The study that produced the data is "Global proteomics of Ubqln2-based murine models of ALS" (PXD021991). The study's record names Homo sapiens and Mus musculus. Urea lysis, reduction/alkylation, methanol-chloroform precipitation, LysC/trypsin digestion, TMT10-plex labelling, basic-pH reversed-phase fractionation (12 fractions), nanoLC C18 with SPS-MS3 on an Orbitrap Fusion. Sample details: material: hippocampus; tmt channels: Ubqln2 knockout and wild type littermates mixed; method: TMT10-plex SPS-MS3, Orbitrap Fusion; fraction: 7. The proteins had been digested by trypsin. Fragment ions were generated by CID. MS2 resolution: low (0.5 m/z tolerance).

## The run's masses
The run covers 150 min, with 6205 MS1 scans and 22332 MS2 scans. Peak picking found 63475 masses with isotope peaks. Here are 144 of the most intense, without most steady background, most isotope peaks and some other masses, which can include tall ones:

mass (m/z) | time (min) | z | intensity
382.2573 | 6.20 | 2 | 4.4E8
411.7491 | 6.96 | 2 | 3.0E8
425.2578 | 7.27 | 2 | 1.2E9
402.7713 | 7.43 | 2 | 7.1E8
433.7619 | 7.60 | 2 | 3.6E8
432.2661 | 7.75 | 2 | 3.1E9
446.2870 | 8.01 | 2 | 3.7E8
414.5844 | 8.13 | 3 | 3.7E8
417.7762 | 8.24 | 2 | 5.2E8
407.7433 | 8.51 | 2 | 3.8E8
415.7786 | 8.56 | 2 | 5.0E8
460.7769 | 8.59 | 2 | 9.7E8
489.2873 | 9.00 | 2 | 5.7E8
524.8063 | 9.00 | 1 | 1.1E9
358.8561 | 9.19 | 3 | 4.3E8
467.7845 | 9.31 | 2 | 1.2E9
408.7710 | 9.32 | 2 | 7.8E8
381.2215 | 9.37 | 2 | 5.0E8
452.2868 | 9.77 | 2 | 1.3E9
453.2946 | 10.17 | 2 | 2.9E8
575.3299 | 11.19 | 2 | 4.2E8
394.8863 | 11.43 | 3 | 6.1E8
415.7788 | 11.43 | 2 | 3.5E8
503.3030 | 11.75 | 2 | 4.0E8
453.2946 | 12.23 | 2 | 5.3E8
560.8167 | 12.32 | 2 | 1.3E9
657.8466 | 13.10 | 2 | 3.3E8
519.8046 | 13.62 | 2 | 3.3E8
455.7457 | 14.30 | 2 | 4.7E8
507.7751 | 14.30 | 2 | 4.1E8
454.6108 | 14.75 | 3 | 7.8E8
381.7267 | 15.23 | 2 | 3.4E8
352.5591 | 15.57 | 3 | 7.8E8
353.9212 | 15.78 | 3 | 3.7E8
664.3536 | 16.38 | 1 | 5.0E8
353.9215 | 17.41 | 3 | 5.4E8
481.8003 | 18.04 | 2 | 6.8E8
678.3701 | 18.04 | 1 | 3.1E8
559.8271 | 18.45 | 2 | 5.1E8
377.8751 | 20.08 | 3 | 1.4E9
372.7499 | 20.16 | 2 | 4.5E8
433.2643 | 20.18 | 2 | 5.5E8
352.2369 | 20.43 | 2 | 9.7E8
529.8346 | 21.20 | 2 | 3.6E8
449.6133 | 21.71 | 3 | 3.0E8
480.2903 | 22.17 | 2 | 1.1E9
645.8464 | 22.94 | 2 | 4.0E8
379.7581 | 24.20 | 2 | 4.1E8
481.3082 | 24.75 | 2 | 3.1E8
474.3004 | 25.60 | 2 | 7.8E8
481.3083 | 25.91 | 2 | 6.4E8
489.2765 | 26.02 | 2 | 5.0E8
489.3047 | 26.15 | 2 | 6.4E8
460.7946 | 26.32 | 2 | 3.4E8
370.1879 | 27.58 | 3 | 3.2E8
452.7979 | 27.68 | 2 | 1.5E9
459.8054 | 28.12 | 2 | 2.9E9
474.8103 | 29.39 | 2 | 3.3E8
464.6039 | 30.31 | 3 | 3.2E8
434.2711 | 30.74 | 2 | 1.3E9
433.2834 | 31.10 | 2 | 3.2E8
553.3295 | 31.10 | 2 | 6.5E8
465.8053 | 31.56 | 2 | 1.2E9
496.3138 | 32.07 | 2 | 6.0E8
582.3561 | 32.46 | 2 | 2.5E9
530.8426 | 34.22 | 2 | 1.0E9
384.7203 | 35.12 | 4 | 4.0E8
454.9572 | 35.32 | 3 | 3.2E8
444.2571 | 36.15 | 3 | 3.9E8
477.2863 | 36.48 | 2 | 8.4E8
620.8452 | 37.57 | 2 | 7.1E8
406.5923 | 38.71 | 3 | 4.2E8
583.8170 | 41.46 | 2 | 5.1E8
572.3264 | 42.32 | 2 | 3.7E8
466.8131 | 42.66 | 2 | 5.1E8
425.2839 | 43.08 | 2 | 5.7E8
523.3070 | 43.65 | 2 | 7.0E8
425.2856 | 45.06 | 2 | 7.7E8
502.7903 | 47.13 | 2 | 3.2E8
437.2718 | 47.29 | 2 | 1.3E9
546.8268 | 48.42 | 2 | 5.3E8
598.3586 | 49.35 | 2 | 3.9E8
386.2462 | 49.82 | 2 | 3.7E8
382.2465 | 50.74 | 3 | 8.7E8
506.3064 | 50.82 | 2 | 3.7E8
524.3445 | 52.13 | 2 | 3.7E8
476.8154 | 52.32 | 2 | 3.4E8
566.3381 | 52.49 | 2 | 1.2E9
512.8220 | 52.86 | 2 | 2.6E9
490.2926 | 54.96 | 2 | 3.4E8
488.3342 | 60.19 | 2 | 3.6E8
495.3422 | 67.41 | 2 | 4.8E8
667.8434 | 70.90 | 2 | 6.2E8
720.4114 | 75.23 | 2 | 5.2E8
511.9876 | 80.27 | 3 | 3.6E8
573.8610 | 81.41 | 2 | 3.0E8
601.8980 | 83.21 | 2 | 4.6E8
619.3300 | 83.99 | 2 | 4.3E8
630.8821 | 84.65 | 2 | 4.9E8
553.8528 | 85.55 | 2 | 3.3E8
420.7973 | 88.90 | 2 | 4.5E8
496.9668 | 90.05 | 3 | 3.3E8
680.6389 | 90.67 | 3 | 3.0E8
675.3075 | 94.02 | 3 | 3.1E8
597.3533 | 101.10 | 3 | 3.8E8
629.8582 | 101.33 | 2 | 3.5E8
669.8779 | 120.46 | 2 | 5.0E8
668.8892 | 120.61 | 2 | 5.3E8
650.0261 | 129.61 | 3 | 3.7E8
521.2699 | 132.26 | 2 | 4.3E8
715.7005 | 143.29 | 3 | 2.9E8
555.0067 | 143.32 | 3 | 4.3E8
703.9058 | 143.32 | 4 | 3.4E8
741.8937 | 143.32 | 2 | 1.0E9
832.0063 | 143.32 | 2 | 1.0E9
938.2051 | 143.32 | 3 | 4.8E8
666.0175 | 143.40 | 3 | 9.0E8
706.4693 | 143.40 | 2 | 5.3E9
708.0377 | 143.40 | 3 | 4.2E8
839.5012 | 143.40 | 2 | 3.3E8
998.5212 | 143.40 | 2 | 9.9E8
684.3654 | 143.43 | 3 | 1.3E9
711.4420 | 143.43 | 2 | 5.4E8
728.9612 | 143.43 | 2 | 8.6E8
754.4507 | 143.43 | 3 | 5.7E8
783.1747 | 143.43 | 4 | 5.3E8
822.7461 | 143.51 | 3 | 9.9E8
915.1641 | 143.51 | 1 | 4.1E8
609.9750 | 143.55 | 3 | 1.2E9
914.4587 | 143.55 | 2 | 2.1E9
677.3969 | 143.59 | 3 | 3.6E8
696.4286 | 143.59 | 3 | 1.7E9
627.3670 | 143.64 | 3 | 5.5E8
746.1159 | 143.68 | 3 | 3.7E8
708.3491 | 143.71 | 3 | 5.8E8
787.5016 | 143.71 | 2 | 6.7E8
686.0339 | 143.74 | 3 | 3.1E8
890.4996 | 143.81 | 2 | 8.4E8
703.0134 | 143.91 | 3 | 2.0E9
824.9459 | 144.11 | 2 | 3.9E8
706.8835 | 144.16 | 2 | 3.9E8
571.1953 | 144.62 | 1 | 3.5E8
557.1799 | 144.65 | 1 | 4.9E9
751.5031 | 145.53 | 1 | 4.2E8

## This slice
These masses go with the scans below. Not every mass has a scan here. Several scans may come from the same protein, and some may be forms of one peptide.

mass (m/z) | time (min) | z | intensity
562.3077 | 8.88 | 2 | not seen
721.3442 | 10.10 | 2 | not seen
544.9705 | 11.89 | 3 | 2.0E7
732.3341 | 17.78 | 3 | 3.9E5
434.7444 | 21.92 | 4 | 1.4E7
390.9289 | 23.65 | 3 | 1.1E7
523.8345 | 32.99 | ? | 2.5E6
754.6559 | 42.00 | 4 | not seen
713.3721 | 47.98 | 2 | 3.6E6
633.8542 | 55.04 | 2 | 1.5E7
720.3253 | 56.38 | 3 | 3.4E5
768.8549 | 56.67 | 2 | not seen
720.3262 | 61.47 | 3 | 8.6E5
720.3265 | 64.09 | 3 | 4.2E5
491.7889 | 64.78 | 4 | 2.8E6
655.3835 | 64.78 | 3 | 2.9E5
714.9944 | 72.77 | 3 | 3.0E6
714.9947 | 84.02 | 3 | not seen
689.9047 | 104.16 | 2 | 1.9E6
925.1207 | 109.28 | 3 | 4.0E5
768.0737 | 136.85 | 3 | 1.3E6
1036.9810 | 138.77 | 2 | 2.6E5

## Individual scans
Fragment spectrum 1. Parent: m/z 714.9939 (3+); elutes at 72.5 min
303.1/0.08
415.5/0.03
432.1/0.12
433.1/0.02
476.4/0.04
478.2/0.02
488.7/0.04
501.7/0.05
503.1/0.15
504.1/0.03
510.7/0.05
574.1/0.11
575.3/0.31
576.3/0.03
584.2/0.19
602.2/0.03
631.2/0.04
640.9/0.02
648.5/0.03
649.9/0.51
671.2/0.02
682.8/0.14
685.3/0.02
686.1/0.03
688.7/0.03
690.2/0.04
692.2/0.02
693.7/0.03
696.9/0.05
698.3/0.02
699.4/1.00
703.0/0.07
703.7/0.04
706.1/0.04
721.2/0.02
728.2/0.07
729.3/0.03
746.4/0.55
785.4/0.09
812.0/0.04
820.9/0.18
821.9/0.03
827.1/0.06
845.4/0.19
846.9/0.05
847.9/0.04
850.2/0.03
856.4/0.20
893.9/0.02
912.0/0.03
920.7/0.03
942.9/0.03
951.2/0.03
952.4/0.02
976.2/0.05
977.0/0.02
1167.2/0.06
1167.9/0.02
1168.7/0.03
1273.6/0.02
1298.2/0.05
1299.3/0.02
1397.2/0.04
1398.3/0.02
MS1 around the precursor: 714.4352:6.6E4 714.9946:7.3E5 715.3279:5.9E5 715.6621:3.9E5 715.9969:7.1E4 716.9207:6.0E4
Best match: [TMT6plex]-MAGTMETSEMVN[Deamidated]GAAEQR, 0.98
From: Spectrin beta chain, non-erythrocytic 1 (Sptbn1, Q62261)
Interpreted peaks: 303.1 -> y2+; 503.1 -> y4+; 574.1 -> y5+; 631.2 -> y6+; 746.4 -> y7+; 845.4 -> y8+; 976.2 -> y9+; 488.7 -> y9++; 721.2 -> b5+; 850.2 -> b6+; 951.2 -> b7+; 1167.2 -> b9+; 584.2 -> b9++; 649.9 -> b10++; 699.4 -> b11++; 785.4 -> b13++; 820.9 -> b14++; 728.2 -> y7-H2O+; 575.3 -> b9-H2O++; 690.2 -> b11-H2O++; 432.1 -> y3+ or b2+; 856.4 -> y16++ or b15++; 504.1 -> y4+ 13C; 729.3 -> y7-H2O+ 13C; 952.4 -> b7+ 13C; 977.0 -> y9+ 13C

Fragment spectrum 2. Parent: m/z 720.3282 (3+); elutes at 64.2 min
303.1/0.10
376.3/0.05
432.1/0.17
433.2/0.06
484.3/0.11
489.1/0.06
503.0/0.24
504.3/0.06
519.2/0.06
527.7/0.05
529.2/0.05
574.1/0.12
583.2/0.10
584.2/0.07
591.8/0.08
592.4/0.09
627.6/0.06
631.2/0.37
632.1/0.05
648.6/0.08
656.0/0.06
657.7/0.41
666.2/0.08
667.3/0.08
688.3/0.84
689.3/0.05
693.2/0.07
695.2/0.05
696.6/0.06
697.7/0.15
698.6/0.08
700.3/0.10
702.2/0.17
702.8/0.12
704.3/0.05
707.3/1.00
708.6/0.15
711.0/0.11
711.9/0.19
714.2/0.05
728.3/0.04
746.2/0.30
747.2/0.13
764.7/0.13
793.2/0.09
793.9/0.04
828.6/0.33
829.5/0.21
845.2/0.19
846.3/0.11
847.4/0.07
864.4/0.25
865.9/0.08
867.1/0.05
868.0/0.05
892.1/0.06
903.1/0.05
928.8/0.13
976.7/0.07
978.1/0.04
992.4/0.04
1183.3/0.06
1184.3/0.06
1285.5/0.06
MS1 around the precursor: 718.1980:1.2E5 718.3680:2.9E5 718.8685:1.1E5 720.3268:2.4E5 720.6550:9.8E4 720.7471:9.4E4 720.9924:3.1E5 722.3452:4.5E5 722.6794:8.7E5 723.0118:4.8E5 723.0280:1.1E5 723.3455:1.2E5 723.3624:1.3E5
Relative to scan 1, this peptide measures about 16.00 Da heavier. The peaks in common include scan 1's y2+, y4+, y5+, y6+, y7+, y8+ and y9++. Moved by the same mass, divided by the ion's charge: that scan's b9+ to 1183.3, b9++ to 592.4, b10++ to 657.7, b11++ to 707.3, b13++ to 793.2.
Best match: [TMT6plex]-M[Oxidation]AGTMETSEMVN[Deamidated]GAAEQR, 0.65 or [TMT6plex]-MAGTM[Oxidation]ETSEMVN[Deamidated]GAAEQR, 0.30
From: Spectrin beta chain, non-erythrocytic 1 (Sptbn1, Q62261)
Interpreted peaks, taking the likeliest candidate: 303.1 -> y2+; 432.1 -> y3+; 503.0 -> y4+; 574.1 -> y5+; 631.2 -> y6+; 746.2 -> y7+; 845.2 -> y8+; 489.1 -> y9++; 711.9 -> y13++; 484.3 -> b7++; 1183.3 -> b9+; 592.4 -> b9++; 657.7 -> b10++; 707.3 -> b11++; 764.7 -> b12++; 793.2 -> b13++; 828.6 -> b14++; 864.4 -> b15++; 928.8 -> b16++; 728.3 -> y7-H2O+; 702.8 -> y13-H2O++; 583.2 -> b9-H2O++; 433.2 -> y3+ 13C; 632.1 -> y6+ 13C; 747.2 -> y7+ 13C; 846.3 -> y8+ 13C

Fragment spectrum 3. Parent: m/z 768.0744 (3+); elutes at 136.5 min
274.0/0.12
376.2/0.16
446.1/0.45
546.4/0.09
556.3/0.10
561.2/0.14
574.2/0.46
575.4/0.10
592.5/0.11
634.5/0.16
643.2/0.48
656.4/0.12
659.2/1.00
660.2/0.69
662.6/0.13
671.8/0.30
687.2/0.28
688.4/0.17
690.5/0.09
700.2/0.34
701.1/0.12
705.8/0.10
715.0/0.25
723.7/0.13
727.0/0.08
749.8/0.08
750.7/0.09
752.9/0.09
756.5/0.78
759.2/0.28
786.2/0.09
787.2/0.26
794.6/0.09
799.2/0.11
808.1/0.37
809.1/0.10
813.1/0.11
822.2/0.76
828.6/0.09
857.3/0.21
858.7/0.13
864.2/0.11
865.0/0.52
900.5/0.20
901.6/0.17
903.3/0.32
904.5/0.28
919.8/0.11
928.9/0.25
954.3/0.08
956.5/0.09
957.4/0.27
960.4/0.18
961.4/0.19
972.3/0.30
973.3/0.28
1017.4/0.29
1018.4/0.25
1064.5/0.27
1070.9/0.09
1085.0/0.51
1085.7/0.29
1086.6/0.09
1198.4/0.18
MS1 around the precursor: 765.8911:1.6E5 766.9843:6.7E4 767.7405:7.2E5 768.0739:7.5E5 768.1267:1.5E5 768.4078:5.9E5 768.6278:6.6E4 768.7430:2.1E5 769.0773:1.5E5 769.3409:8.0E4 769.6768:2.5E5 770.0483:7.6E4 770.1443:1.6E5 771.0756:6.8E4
Best match: [TMT6plex]-TQSLPFGGPSQN[Deamidated]GLLQGDVR picked at isotope +1, 0.90
From: Adhesion G protein-coupled receptor A1 (Adgra1, Q8C4G9)
Interpreted peaks: 274.0 -> y2+; 446.1 -> y4+; 574.2 -> y5+; 687.2 -> y6+; 857.3 -> y8+; 972.3 -> y9+; 643.2 -> y12++; 700.2 -> y14++; 822.2 -> y16++; 659.2 -> b4+; 903.3 -> b6+; 960.4 -> b7+; 1017.4 -> b8+; 808.1 -> b14++; 954.3 -> y9-H2O+; 656.4 -> b11-H2O++; 575.4 -> y5+ 13C

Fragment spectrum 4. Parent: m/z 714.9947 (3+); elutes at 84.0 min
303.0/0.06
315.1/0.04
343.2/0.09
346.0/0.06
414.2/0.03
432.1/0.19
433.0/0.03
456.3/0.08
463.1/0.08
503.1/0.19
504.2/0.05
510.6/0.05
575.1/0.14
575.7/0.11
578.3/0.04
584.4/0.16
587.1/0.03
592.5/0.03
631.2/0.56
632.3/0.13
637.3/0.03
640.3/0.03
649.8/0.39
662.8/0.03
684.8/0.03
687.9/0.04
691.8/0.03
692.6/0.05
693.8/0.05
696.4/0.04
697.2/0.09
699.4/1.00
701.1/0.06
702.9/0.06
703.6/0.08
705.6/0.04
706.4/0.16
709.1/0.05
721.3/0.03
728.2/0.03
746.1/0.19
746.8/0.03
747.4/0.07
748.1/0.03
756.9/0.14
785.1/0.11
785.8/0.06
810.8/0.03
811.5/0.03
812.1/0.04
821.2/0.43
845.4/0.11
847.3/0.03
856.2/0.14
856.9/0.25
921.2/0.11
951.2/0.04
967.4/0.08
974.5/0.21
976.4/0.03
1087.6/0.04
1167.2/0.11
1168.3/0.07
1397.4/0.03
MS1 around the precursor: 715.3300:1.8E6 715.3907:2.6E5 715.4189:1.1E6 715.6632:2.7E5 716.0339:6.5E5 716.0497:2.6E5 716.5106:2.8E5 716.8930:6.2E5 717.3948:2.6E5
The same precursor as scan 1, but 11 min later. The peaks in common include scan 1's b13++, b14++, y2+, y4+, y6+, y7+, y8+ and y9+.
Best match: [TMT6plex]-MAGTMETSEMVN[Deamidated]GAAEQR, 0.98
From: Spectrin beta chain, non-erythrocytic 1 (Sptbn1, Q62261)
Interpreted peaks: 303.0 -> y2+; 503.1 -> y4+; 631.2 -> y6+; 746.1 -> y7+; 845.4 -> y8+; 976.4 -> y9+; 721.3 -> b5+; 951.2 -> b7+; 1167.2 -> b9+; 584.4 -> b9++; 649.8 -> b10++; 1397.4 -> b11+; 699.4 -> b11++; 756.9 -> b12++; 785.1 -> b13++; 821.2 -> b14++; 921.2 -> b16++; 728.2 -> y7-H2O+; 575.1 -> b9-H2O++; 432.1 -> y3+ or b2+; 856.2 -> y16++ or b15++; 709.1 -> prec-H2O+++; 504.2 -> y4+ 13C; 632.3 -> y6+ 13C; 1168.3 -> b9+ 13C

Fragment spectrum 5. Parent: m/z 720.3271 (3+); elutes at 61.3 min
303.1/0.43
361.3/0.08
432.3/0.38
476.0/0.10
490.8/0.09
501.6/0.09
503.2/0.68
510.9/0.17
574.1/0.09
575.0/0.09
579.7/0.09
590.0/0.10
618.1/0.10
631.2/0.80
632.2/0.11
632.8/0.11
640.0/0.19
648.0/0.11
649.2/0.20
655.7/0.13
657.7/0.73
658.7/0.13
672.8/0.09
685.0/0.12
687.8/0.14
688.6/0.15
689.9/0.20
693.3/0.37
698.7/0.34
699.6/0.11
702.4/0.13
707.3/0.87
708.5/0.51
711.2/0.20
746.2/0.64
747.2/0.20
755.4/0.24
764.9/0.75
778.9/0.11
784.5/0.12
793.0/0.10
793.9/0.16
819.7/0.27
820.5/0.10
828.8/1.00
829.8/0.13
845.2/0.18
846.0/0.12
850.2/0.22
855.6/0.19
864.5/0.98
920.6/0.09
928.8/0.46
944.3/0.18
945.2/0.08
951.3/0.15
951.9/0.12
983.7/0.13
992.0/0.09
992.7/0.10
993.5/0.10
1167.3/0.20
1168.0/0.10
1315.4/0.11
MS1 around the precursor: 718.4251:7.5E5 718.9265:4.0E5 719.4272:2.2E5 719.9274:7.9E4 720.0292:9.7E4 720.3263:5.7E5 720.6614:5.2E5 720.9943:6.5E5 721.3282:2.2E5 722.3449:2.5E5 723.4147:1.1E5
Against scan 4, the neutral mass is about 16.00 Da heavier. The peaks in common include scan 4's b7+, b9+, y2+, y4+, y6+, y7+ and y8+. Shifted by that mass, divided by the ion's charge: that scan's b10++ to 657.7, b11++ to 707.3, b12++ to 764.9, b14++ to 828.8, b16++ to 928.8.
Best match: [TMT6plex]-MAGTMETSEM[Oxidation]VN[Deamidated]GAAEQR, 0.98
From: Spectrin beta chain, non-erythrocytic 1 (Sptbn1, Q62261)
Interpreted peaks: 303.1 -> y2+; 503.2 -> y4+; 574.1 -> y5+; 631.2 -> y6+; 746.2 -> y7+; 845.2 -> y8+; 655.7 -> y12++; 850.2 -> b6+; 951.3 -> b7+; 1167.3 -> b9+; 657.7 -> b10++; 707.3 -> b11++; 764.9 -> b12++; 828.8 -> b14++; 928.8 -> b16++; 361.3 -> b1+ or b5++; 432.3 -> y3+ or b2+; 864.5 -> y16++ or b15++; 632.2 -> y6+ 13C; 747.2 -> y7+ 13C; 846.0 -> y8+ 13C

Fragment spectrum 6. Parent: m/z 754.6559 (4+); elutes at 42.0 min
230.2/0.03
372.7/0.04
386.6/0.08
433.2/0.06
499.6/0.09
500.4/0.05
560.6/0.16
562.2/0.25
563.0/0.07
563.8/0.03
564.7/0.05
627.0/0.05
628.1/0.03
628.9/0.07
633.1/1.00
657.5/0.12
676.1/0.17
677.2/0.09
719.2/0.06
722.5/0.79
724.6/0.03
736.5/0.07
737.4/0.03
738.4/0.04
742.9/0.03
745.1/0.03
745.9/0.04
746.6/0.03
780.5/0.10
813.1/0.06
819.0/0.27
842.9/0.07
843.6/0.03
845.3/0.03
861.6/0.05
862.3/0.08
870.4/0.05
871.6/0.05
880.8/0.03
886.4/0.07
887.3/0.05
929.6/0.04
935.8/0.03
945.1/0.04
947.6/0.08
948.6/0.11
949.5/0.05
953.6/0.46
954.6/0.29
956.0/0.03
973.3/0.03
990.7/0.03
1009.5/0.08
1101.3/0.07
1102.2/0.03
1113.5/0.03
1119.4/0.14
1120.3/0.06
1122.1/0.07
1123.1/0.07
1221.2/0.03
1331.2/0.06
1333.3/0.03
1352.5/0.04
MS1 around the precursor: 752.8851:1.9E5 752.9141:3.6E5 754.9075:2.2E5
Best match: [TMT6plex]-QGK[TMT6plex]PEEEAK[TMT6plex]PDEQGQDEGK[TMT6plex], 0.99
From: Transcription elongation factor A protein-like 3 (Tceal3, Q8R0A5)
Interpreted peaks: 433.2 -> y2+; 562.2 -> y3+; 862.3 -> y6+; 1119.4 -> y8+; 560.6 -> y8++; 945.1 -> y13++; 1009.5 -> y14++; 386.6 -> b3++; 499.6 -> b5++; 842.9 -> b9++; 948.6 -> b11++; 633.1 -> b11+++; 676.1 -> b12+++; 780.5 -> b15+++; 819.0 -> b16+++; 973.3 -> y7-NH3+; 1101.3 -> y8-H2O+; 657.5 -> y10-H2O++ or y10-NH3++; 563.0 -> y3+ 13C; 1102.2 -> y8-H2O+ 13C; 1120.3 -> y8+ 13C

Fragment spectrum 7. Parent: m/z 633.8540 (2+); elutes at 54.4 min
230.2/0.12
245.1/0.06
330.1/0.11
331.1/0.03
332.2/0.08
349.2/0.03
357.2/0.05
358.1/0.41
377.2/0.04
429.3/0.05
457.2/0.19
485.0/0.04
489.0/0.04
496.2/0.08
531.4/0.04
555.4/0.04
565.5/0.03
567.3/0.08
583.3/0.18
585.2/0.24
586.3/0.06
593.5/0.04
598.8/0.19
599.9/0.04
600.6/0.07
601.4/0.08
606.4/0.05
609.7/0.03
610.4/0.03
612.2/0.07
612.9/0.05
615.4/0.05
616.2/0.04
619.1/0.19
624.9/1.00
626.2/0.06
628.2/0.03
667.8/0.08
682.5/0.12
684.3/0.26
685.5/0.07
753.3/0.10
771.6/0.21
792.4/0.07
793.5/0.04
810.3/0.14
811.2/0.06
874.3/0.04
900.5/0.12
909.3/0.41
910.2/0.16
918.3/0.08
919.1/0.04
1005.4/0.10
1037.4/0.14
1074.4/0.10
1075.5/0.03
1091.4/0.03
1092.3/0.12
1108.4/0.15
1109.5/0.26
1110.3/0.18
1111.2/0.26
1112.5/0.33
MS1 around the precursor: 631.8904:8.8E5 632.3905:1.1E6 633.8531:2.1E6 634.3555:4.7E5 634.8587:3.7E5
Best match: [TMT6plex]-QVQVSFSSR, 0.99
From: DmX-like protein 2 (Dmxl2, Q8BPN8)
Interpreted peaks: 349.2 -> y3+; 496.2 -> y4+; 583.3 -> y5+; 810.3 -> y7+; 909.3 -> y8+; 358.1 -> b1+; 457.2 -> b2+; 585.2 -> b3+; 684.3 -> b4+; 771.6 -> b5+; 918.3 -> b6+; 1005.4 -> b7+; 1092.3 -> b8+; 245.1 -> y2-NH3+; 567.3 -> b3-H2O+; 753.3 -> b5-H2O+; 900.5 -> b6-H2O+; 1074.4 -> b8-H2O+; 330.1 -> a1+; 429.3 -> a2+; 624.9 -> prec-H2O++; 586.3 -> b3+ 13C; 811.2 -> y7+ 13C; 910.2 -> y8+ 13C

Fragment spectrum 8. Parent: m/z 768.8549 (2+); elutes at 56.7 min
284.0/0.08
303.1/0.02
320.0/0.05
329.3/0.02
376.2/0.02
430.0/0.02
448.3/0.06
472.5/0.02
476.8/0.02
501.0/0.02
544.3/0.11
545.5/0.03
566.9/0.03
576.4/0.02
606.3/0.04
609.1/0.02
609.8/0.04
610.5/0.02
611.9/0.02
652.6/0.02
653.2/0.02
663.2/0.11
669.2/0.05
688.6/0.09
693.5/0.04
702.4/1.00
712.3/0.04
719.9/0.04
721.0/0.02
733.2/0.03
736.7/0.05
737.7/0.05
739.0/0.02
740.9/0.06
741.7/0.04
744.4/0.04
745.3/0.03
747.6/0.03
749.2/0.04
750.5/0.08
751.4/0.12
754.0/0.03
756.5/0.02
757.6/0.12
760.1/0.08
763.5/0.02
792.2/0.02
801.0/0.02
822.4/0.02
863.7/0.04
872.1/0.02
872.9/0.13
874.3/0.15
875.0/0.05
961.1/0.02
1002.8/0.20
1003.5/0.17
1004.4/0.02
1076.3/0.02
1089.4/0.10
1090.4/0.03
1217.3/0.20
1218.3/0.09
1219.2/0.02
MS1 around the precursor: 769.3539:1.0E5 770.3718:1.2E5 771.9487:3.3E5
Best match: [TMT6plex]-VSEEAESQQWD, 0.99
From: Spectrin beta chain, non-erythrocytic 1 (Sptbn1, Q62261)
Interpreted peaks: 320.0 -> y2+; 448.3 -> y3+; 663.2 -> y5+; 792.2 -> y6+; 874.3 -> b6+; 1089.4 -> b8+; 1217.3 -> b9+; 430.0 -> y3-H2O+; 1090.4 -> b8+ 13C; 1218.3 -> b9+ 13C

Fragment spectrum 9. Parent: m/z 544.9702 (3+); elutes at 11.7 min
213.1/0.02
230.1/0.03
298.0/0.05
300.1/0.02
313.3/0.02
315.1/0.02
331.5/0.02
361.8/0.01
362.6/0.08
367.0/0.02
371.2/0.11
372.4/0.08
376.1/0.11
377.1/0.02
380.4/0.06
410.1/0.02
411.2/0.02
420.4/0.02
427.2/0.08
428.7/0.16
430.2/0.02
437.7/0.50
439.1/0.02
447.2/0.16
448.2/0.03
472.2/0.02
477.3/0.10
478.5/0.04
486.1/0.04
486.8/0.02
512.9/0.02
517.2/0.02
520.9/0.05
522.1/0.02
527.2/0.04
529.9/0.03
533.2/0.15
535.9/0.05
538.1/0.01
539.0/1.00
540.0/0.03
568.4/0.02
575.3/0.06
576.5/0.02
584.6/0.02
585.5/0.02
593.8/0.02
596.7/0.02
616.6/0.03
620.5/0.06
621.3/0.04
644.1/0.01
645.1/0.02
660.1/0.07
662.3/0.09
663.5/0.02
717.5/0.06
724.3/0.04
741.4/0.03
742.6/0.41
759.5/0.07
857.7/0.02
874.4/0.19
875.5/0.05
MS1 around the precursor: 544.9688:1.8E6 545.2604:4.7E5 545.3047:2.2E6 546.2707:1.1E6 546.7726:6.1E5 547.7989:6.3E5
Best match: QGESK[TMT6plex]PDSQAK[TMT6plex], 0.99
From: Transcription elongation factor A protein-like 3 (Tceal3, Q8R0A5) (or a close relative)
Interpreted peaks: 376.1 -> y1+; 447.2 -> y2+; 575.3 -> y3+; 662.3 -> y4+; 874.4 -> y6+; 437.7 -> y6++; 724.3 -> y9++; 529.9 -> b8++; 593.8 -> b9++; 298.0 -> b3-NH3+; 741.4 -> b5-H2O+; 371.2 -> b5-H2O++; 428.7 -> b6++ or y6-H2O++; 477.3 -> b7-H2O++ or y9-H2O+++; 539.0 -> prec-H2O+++; 377.1 -> y1+ 13C; 448.2 -> y2+ 13C; 576.5 -> y3+ 13C; 875.5 -> y6+ 13C

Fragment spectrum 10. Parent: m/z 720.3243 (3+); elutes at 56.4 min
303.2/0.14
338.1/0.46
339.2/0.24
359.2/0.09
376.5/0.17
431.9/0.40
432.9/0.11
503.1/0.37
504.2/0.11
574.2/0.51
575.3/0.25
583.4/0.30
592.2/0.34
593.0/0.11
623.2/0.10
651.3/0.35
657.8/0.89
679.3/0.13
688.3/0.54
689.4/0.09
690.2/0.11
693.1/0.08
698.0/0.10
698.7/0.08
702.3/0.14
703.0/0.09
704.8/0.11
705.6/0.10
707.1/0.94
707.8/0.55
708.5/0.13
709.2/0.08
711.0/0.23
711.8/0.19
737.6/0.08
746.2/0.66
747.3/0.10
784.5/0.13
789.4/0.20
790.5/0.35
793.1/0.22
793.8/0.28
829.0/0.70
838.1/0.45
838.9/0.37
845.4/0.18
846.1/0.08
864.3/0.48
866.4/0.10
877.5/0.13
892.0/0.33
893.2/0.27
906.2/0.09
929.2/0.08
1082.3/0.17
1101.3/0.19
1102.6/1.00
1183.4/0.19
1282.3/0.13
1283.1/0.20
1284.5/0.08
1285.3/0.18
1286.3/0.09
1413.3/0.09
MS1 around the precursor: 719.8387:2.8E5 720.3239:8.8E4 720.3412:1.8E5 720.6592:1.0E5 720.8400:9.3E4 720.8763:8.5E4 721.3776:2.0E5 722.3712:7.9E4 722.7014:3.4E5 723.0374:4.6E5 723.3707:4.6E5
The same precursor as scan 5, but 5 min earlier. A modification may sit on another residue here, which would move the fragments between the two sites. Shared peaks include scan 5's b11++, b14++, b16++, y2+, y4+, y5+, y7+ and y8+.
Best match: [TMT6plex]-M[Oxidation]AGTMETSEMVN[Deamidated]GAAEQR, 0.80 or [TMT6plex]-MAGTM[Oxidation]ETSEMVN[Deamidated]GAAEQR, 0.15
From: Spectrin beta chain, non-erythrocytic 1 (Sptbn1, Q62261)
Interpreted peaks, taking the likeliest candidate: 303.2 -> y2+; 431.9 -> y3+; 503.1 -> y4+; 574.2 -> y5+; 746.2 -> y7+; 845.4 -> y8+; 892.0 -> y17++; 866.4 -> b6+; 1183.4 -> b9+; 592.2 -> b9++; 657.8 -> b10++; 707.1 -> b11++; 793.1 -> b13++; 829.0 -> b14++; 864.3 -> b15++; 929.2 -> b16++; 583.4 -> b9-H2O++; 709.2 -> a5+; 432.9 -> y3+ 13C; 504.2 -> y4+ 13C; 575.3 -> y5+ 13C; 747.3 -> y7+ 13C

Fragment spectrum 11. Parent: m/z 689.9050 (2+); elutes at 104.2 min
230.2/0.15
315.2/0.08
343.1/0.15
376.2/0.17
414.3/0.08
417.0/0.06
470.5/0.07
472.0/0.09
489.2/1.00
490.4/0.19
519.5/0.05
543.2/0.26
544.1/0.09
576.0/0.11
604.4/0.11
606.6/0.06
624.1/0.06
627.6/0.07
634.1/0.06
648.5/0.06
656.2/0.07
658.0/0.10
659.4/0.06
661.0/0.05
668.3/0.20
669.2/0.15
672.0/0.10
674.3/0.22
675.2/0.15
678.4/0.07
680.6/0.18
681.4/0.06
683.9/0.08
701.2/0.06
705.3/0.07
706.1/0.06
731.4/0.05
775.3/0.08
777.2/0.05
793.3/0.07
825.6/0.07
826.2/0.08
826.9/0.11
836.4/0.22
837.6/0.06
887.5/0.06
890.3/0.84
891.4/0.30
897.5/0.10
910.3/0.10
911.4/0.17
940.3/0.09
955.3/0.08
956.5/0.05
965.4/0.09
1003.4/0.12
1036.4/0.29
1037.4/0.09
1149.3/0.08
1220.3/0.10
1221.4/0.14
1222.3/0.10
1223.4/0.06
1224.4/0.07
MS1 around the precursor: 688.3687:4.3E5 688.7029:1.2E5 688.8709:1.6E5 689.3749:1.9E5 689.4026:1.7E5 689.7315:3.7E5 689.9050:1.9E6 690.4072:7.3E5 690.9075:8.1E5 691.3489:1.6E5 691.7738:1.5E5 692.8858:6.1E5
Best match: [TMT6plex]-IAEMTDIK[TMT6plex], 0.99
From: Presequence protease, mitochondrial (Pitrm1, Q8K411)
Interpreted peaks: 376.2 -> y1+; 489.2 -> y2+; 705.3 -> y4+; 836.4 -> y5+; 965.4 -> y6+; 1036.4 -> y7+; 343.1 -> b1+; 414.3 -> b2+; 543.2 -> b3+; 674.3 -> b4+; 775.3 -> b5+; 890.3 -> b6+; 1003.4 -> b7+; 656.2 -> b4-H2O+; 315.2 -> a1+; 680.6 -> prec-H2O++; 490.4 -> y2+ 13C; 544.1 -> b3+ 13C; 891.4 -> b6+ 13C; 1037.4 -> y7+ 13C

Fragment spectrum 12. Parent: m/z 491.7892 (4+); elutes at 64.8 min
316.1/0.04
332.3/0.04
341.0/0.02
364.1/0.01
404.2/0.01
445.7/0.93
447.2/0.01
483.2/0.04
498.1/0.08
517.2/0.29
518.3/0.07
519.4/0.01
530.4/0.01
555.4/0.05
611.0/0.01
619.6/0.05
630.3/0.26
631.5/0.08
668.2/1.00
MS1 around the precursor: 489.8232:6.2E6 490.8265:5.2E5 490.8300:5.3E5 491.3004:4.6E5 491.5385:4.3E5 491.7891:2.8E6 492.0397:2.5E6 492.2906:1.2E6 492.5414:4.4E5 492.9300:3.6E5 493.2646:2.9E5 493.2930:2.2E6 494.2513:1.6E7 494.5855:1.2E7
Best match: [TMT6plex]-SSIIPQDPHEVK[TMT6plex]R, 0.99
From: DmX-like protein 2 (Dmxl2, Q8BPN8)
Interpreted peaks: 498.1 -> y6++; 332.3 -> y6+++; 555.4 -> y7++; 619.6 -> y8++; 668.2 -> y9++; 445.7 -> y9+++; 483.2 -> y10+++; 517.2 -> b3+; 630.3 -> b4+; 518.3 -> b3+ 13C

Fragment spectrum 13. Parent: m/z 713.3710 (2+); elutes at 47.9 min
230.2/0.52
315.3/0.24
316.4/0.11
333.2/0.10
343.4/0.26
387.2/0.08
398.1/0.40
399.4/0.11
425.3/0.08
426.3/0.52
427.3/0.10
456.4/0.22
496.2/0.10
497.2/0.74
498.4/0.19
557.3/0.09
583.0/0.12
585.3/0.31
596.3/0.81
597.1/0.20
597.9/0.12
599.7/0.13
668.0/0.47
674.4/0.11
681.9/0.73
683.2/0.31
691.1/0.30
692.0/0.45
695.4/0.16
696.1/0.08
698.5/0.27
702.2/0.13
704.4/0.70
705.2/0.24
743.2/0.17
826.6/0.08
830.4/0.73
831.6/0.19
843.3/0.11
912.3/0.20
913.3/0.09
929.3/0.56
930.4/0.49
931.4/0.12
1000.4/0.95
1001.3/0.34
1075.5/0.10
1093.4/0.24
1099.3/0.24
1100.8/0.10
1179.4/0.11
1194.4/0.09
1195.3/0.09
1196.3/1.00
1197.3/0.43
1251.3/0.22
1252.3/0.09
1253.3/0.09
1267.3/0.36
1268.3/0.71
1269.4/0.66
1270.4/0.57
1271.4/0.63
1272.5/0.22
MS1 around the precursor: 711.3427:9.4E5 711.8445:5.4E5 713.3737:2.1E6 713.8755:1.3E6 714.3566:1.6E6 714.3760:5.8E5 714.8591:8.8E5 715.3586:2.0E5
Best match: [TMT6plex]-PVAVSC[Carbamidomethyl]SYTGR, 0.99
From: DmX-like protein 2 (Dmxl2, Q8BPN8)
Interpreted peaks: 333.2 -> y3+; 496.2 -> y4+; 743.2 -> y6+; 830.4 -> y7+; 929.3 -> y8+; 1000.4 -> y9+; 1099.3 -> y10+; 426.3 -> b2+; 497.2 -> b3+; 596.3 -> b4+; 843.3 -> b6+; 1093.4 -> b8+; 1194.4 -> b9+; 1075.5 -> b8-H2O+; 398.1 -> a2+; 912.3 -> y8-NH3+ or b7-H2O+; 704.4 -> prec-H2O++; 427.3 -> b2+ 13C; 498.4 -> b3+ 13C; 597.1 -> b4+ 13C; 1001.3 -> y9+ 13C

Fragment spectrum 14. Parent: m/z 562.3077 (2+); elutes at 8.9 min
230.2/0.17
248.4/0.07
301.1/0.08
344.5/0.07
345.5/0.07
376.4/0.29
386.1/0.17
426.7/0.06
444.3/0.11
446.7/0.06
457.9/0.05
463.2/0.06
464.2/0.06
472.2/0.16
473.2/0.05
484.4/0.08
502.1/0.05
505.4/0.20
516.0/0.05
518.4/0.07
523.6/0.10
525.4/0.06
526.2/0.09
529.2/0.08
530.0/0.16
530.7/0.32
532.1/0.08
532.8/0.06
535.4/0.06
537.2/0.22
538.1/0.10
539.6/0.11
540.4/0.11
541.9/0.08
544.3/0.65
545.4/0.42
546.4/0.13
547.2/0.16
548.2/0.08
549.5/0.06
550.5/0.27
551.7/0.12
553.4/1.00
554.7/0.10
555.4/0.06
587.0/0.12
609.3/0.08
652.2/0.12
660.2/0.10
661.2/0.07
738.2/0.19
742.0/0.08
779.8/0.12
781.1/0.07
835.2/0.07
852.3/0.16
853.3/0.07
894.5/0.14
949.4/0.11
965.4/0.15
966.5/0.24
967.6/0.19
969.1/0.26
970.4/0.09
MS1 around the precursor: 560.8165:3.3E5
Best match: [TMT6plex]-LEHENPR, 0.95
From: Presequence protease, mitochondrial (Pitrm1, Q8K411)
Interpreted peaks: 386.1 -> y3+; 652.2 -> y5+; 472.2 -> b2+; 609.3 -> b3+; 738.2 -> b4+; 852.3 -> b5+; 949.4 -> b6+; 835.2 -> b5-NH3+; 444.3 -> a2+; 553.4 -> prec-H2O++; 473.2 -> b2+ 13C; 853.3 -> b5+ 13C

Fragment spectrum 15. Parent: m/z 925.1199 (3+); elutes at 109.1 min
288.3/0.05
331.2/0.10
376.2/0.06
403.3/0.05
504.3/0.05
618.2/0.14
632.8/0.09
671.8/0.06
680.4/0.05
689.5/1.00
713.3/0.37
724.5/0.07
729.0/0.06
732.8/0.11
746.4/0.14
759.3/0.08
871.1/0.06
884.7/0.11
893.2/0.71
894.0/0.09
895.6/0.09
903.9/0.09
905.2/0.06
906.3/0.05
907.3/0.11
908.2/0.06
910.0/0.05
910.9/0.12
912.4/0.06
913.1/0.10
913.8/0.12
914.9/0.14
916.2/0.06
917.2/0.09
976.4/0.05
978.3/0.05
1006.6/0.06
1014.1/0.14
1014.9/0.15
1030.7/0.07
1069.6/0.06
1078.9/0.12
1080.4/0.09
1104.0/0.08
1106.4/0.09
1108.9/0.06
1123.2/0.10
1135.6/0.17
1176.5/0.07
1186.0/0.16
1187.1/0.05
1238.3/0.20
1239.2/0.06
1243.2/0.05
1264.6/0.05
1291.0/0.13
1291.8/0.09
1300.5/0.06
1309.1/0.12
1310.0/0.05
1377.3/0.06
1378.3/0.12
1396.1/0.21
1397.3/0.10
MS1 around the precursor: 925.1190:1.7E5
Best match: [TMT6plex]-TPPSTPPATANLSADDDFQNTDLR, 0.99
From: Deoxynucleoside triphosphate triphosphohydrolase SAMHD1 (Samhd1, Q60710)
Interpreted peaks: 504.3 -> y4+; 618.2 -> y5+; 893.2 -> y7+; 1123.2 -> y9+; 1238.3 -> y10+; 1030.7 -> y19++; 331.2 -> b1+; 713.3 -> b5+; 907.3 -> b7+; 978.3 -> b8+; 1264.6 -> b11+; 632.8 -> b11++; 689.5 -> b12++; 732.8 -> b13++; 1014.9 -> b18++; 1078.9 -> b19++; 1135.6 -> b20++; 1186.0 -> b21++; 1106.4 -> y9-NH3+; 680.4 -> b12-H2O++; 759.3 -> b14-H2O++; 1069.6 -> b19-H2O++; 1291.0 -> b23-H2O++; 746.4 -> y6+ or y13-H2O++; 894.0 -> y7+ 13C; 908.2 -> b7+ 13C; 1239.2 -> y10+ 13C

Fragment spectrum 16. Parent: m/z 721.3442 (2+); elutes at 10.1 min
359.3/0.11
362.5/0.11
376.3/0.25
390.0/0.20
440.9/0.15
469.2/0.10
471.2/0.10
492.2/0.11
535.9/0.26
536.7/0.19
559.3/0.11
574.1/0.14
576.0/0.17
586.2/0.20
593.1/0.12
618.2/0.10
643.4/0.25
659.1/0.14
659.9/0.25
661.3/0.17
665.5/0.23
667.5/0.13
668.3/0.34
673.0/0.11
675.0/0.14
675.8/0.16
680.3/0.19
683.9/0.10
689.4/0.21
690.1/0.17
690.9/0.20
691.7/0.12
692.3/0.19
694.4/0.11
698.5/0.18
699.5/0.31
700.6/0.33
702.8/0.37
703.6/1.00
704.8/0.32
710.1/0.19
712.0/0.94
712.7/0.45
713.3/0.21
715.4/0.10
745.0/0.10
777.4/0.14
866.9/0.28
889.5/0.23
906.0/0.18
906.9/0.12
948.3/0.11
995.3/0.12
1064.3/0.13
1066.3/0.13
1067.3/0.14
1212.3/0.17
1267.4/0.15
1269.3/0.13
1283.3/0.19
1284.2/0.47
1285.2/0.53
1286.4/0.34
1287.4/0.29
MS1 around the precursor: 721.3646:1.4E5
Best match: [TMT6plex]-C[Carbamidomethyl]GENSEC[Carbamidomethyl]K[TMT6plex], 0.85
From: Protein kinase C-binding protein NELL1 (Nell1, Q2VWQ2)
Interpreted peaks: 376.3 -> y1+; 665.5 -> y3+; 995.3 -> y6+; 777.4 -> b5+; 1066.3 -> b7+; 359.3 -> y1-NH3+; 889.5 -> b6-NH3+; 712.0 -> prec-H2O++

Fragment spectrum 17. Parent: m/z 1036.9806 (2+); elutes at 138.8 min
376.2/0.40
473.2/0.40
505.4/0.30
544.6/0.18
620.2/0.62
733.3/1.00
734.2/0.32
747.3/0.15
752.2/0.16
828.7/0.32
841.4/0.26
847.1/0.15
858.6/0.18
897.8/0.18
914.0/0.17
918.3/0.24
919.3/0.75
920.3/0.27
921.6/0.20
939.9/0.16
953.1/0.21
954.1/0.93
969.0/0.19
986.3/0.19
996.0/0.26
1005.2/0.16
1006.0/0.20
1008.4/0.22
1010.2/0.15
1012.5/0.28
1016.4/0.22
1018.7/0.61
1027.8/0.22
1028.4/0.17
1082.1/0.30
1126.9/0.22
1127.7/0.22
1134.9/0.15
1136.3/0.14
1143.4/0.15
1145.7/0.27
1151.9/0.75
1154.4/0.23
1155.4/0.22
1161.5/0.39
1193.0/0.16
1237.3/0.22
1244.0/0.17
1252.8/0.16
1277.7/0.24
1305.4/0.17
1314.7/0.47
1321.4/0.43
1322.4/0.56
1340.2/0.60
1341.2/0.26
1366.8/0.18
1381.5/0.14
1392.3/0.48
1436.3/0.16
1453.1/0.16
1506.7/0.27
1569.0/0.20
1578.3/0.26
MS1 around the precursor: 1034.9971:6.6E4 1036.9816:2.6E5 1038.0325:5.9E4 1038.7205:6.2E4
Best match: MFSEADAC[Carbamidomethyl]ELWIDEK[TMT6plex], 0.99
From: Spectrin beta chain, non-erythrocytic 1 (Sptbn1, Q62261)
Interpreted peaks: 376.2 -> y1+; 505.4 -> y2+; 620.2 -> y3+; 733.3 -> y4+; 919.3 -> y5+; 1161.5 -> y7+; 1321.4 -> y8+; 1392.3 -> y9+; 897.8 -> y13++; 752.2 -> b7+; 1154.4 -> b10+; 1340.2 -> b11+; 1143.4 -> y7-H2O+; 1136.3 -> b10-H2O+; 1322.4 -> b11-H2O+; 1027.8 -> prec-H2O++; 734.2 -> y4+ 13C; 920.3 -> y5+ 13C; 1341.2 -> b11+ 13C

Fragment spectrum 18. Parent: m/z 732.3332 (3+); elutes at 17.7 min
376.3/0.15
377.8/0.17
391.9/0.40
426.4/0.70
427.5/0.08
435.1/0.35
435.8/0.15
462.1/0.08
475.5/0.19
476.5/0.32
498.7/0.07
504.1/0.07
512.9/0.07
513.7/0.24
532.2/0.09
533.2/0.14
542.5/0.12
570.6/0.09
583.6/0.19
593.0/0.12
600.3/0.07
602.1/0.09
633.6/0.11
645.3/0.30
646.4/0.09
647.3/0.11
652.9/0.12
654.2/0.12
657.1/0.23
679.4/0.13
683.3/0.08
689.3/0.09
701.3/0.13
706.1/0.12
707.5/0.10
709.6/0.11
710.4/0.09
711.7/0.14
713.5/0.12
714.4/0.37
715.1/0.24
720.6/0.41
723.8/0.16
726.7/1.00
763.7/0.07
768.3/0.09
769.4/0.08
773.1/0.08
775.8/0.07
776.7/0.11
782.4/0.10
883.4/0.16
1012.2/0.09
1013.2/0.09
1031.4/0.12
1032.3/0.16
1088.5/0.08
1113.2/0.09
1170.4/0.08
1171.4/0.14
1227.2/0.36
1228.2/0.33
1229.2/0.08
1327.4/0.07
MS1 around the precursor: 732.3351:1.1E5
Best match: [TMT6plex]-SQSLHSVGGTEDDSSC[Carbamidomethyl]GSR, 0.99
From: Neuronal tyrosine-phosphorylated phosphoinositide-3-kinase adapter 2 (Nyap2, Q8BM65)
Interpreted peaks: 768.3 -> y7+; 883.4 -> y8+; 1012.2 -> y9+; 1113.2 -> y10+; 1170.4 -> y11+; 1227.2 -> y12+; 707.5 -> y14++; 775.8 -> y15++; 532.2 -> b3+; 645.3 -> b4+; 782.4 -> b5+; 391.9 -> b5++; 435.1 -> b6++; 657.1 -> b11++; 714.4 -> b12++; 462.1 -> y4-NH3+; 504.1 -> a3+; 646.4 -> b4+ 13C; 1228.2 -> y12+ 13C

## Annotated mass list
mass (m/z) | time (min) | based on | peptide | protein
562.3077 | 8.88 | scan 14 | [TMT6plex]-LEHENPR | Pitrm1
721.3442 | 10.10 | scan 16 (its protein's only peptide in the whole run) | [TMT6plex]-C[Carbamidomethyl]GENSEC[Carbamidomethyl]K[TMT6plex] | Nell1 (rests on one peptide)
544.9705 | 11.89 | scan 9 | QGESK[TMT6plex]PDSQAK[TMT6plex] | Tceal3 (or a close relative)
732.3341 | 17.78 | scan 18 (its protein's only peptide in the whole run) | [TMT6plex]-SQSLHSVGGTEDDSSC[Carbamidomethyl]GSR | Nyap2 (rests on one peptide)
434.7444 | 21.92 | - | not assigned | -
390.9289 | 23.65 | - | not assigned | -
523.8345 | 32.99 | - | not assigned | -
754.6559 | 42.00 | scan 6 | [TMT6plex]-QGK[TMT6plex]PEEEAK[TMT6plex]PDEQGQDEGK[TMT6plex] | Tceal3
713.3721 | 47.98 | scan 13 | [TMT6plex]-PVAVSC[Carbamidomethyl]SYTGR | Dmxl2
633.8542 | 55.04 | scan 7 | [TMT6plex]-QVQVSFSSR | Dmxl2
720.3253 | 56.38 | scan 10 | [TMT6plex]-M[Oxidation]AGTMETSEMVN[Deamidated]GAAEQR (site uncertain) | Sptbn1
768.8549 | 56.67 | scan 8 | [TMT6plex]-VSEEAESQQWD | Sptbn1
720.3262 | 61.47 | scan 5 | [TMT6plex]-MAGTMETSEM[Oxidation]VN[Deamidated]GAAEQR | Sptbn1
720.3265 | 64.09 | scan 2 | [TMT6plex]-M[Oxidation]AGTMETSEMVN[Deamidated]GAAEQR (site uncertain) | Sptbn1
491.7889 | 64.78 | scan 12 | [TMT6plex]-SSIIPQDPHEVK[TMT6plex]R | Dmxl2
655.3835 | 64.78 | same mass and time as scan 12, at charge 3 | [TMT6plex]-SSIIPQDPHEVK[TMT6plex]R | Dmxl2
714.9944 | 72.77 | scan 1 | [TMT6plex]-MAGTMETSEMVN[Deamidated]GAAEQR | Sptbn1
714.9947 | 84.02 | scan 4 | [TMT6plex]-MAGTMETSEMVN[Deamidated]GAAEQR | Sptbn1
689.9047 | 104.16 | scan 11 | [TMT6plex]-IAEMTDIK[TMT6plex] | Pitrm1
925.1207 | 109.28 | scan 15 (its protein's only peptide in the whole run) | [TMT6plex]-TPPSTPPATANLSADDDFQNTDLR | Samhd1 (rests on one peptide)
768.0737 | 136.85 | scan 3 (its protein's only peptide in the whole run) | [TMT6plex]-TQSLPFGGPSQN[Deamidated]GLLQGDVR picked at isotope +1 | Adgra1 (rests on one peptide)
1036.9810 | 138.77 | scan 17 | MFSEADAC[Carbamidomethyl]ELWIDEK[TMT6plex] | Sptbn1

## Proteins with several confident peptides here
- Scans 1, 2, 4, 5, 8, 10 and 17: 3 peptides of Spectrin beta chain, non-erythrocytic 1 (Sptbn1, Q62261). These scans cover residues 854-868, 2109-2119 and 2140-2157 of its 2363 residues.
- Scans 6 and 9: 2 peptides of Transcription elongation factor A protein-like 3 (Tceal3, Q8R0A5). These scans cover residues 46-64 and 78-88 of its 200 residues. 1 of the peptides could also come from a close relative.
- Scans 7, 12 and 13: 3 peptides of DmX-like protein 2 (Dmxl2, Q8BPN8). These scans cover residues 205-217, 537-545 and 1072-1082 of its 3032 residues.
- Scans 11 and 14: 2 peptides of Presequence protease, mitochondrial (Pitrm1, Q8K411). These scans cover residues 184-190 and 752-759 of its 1036 residues.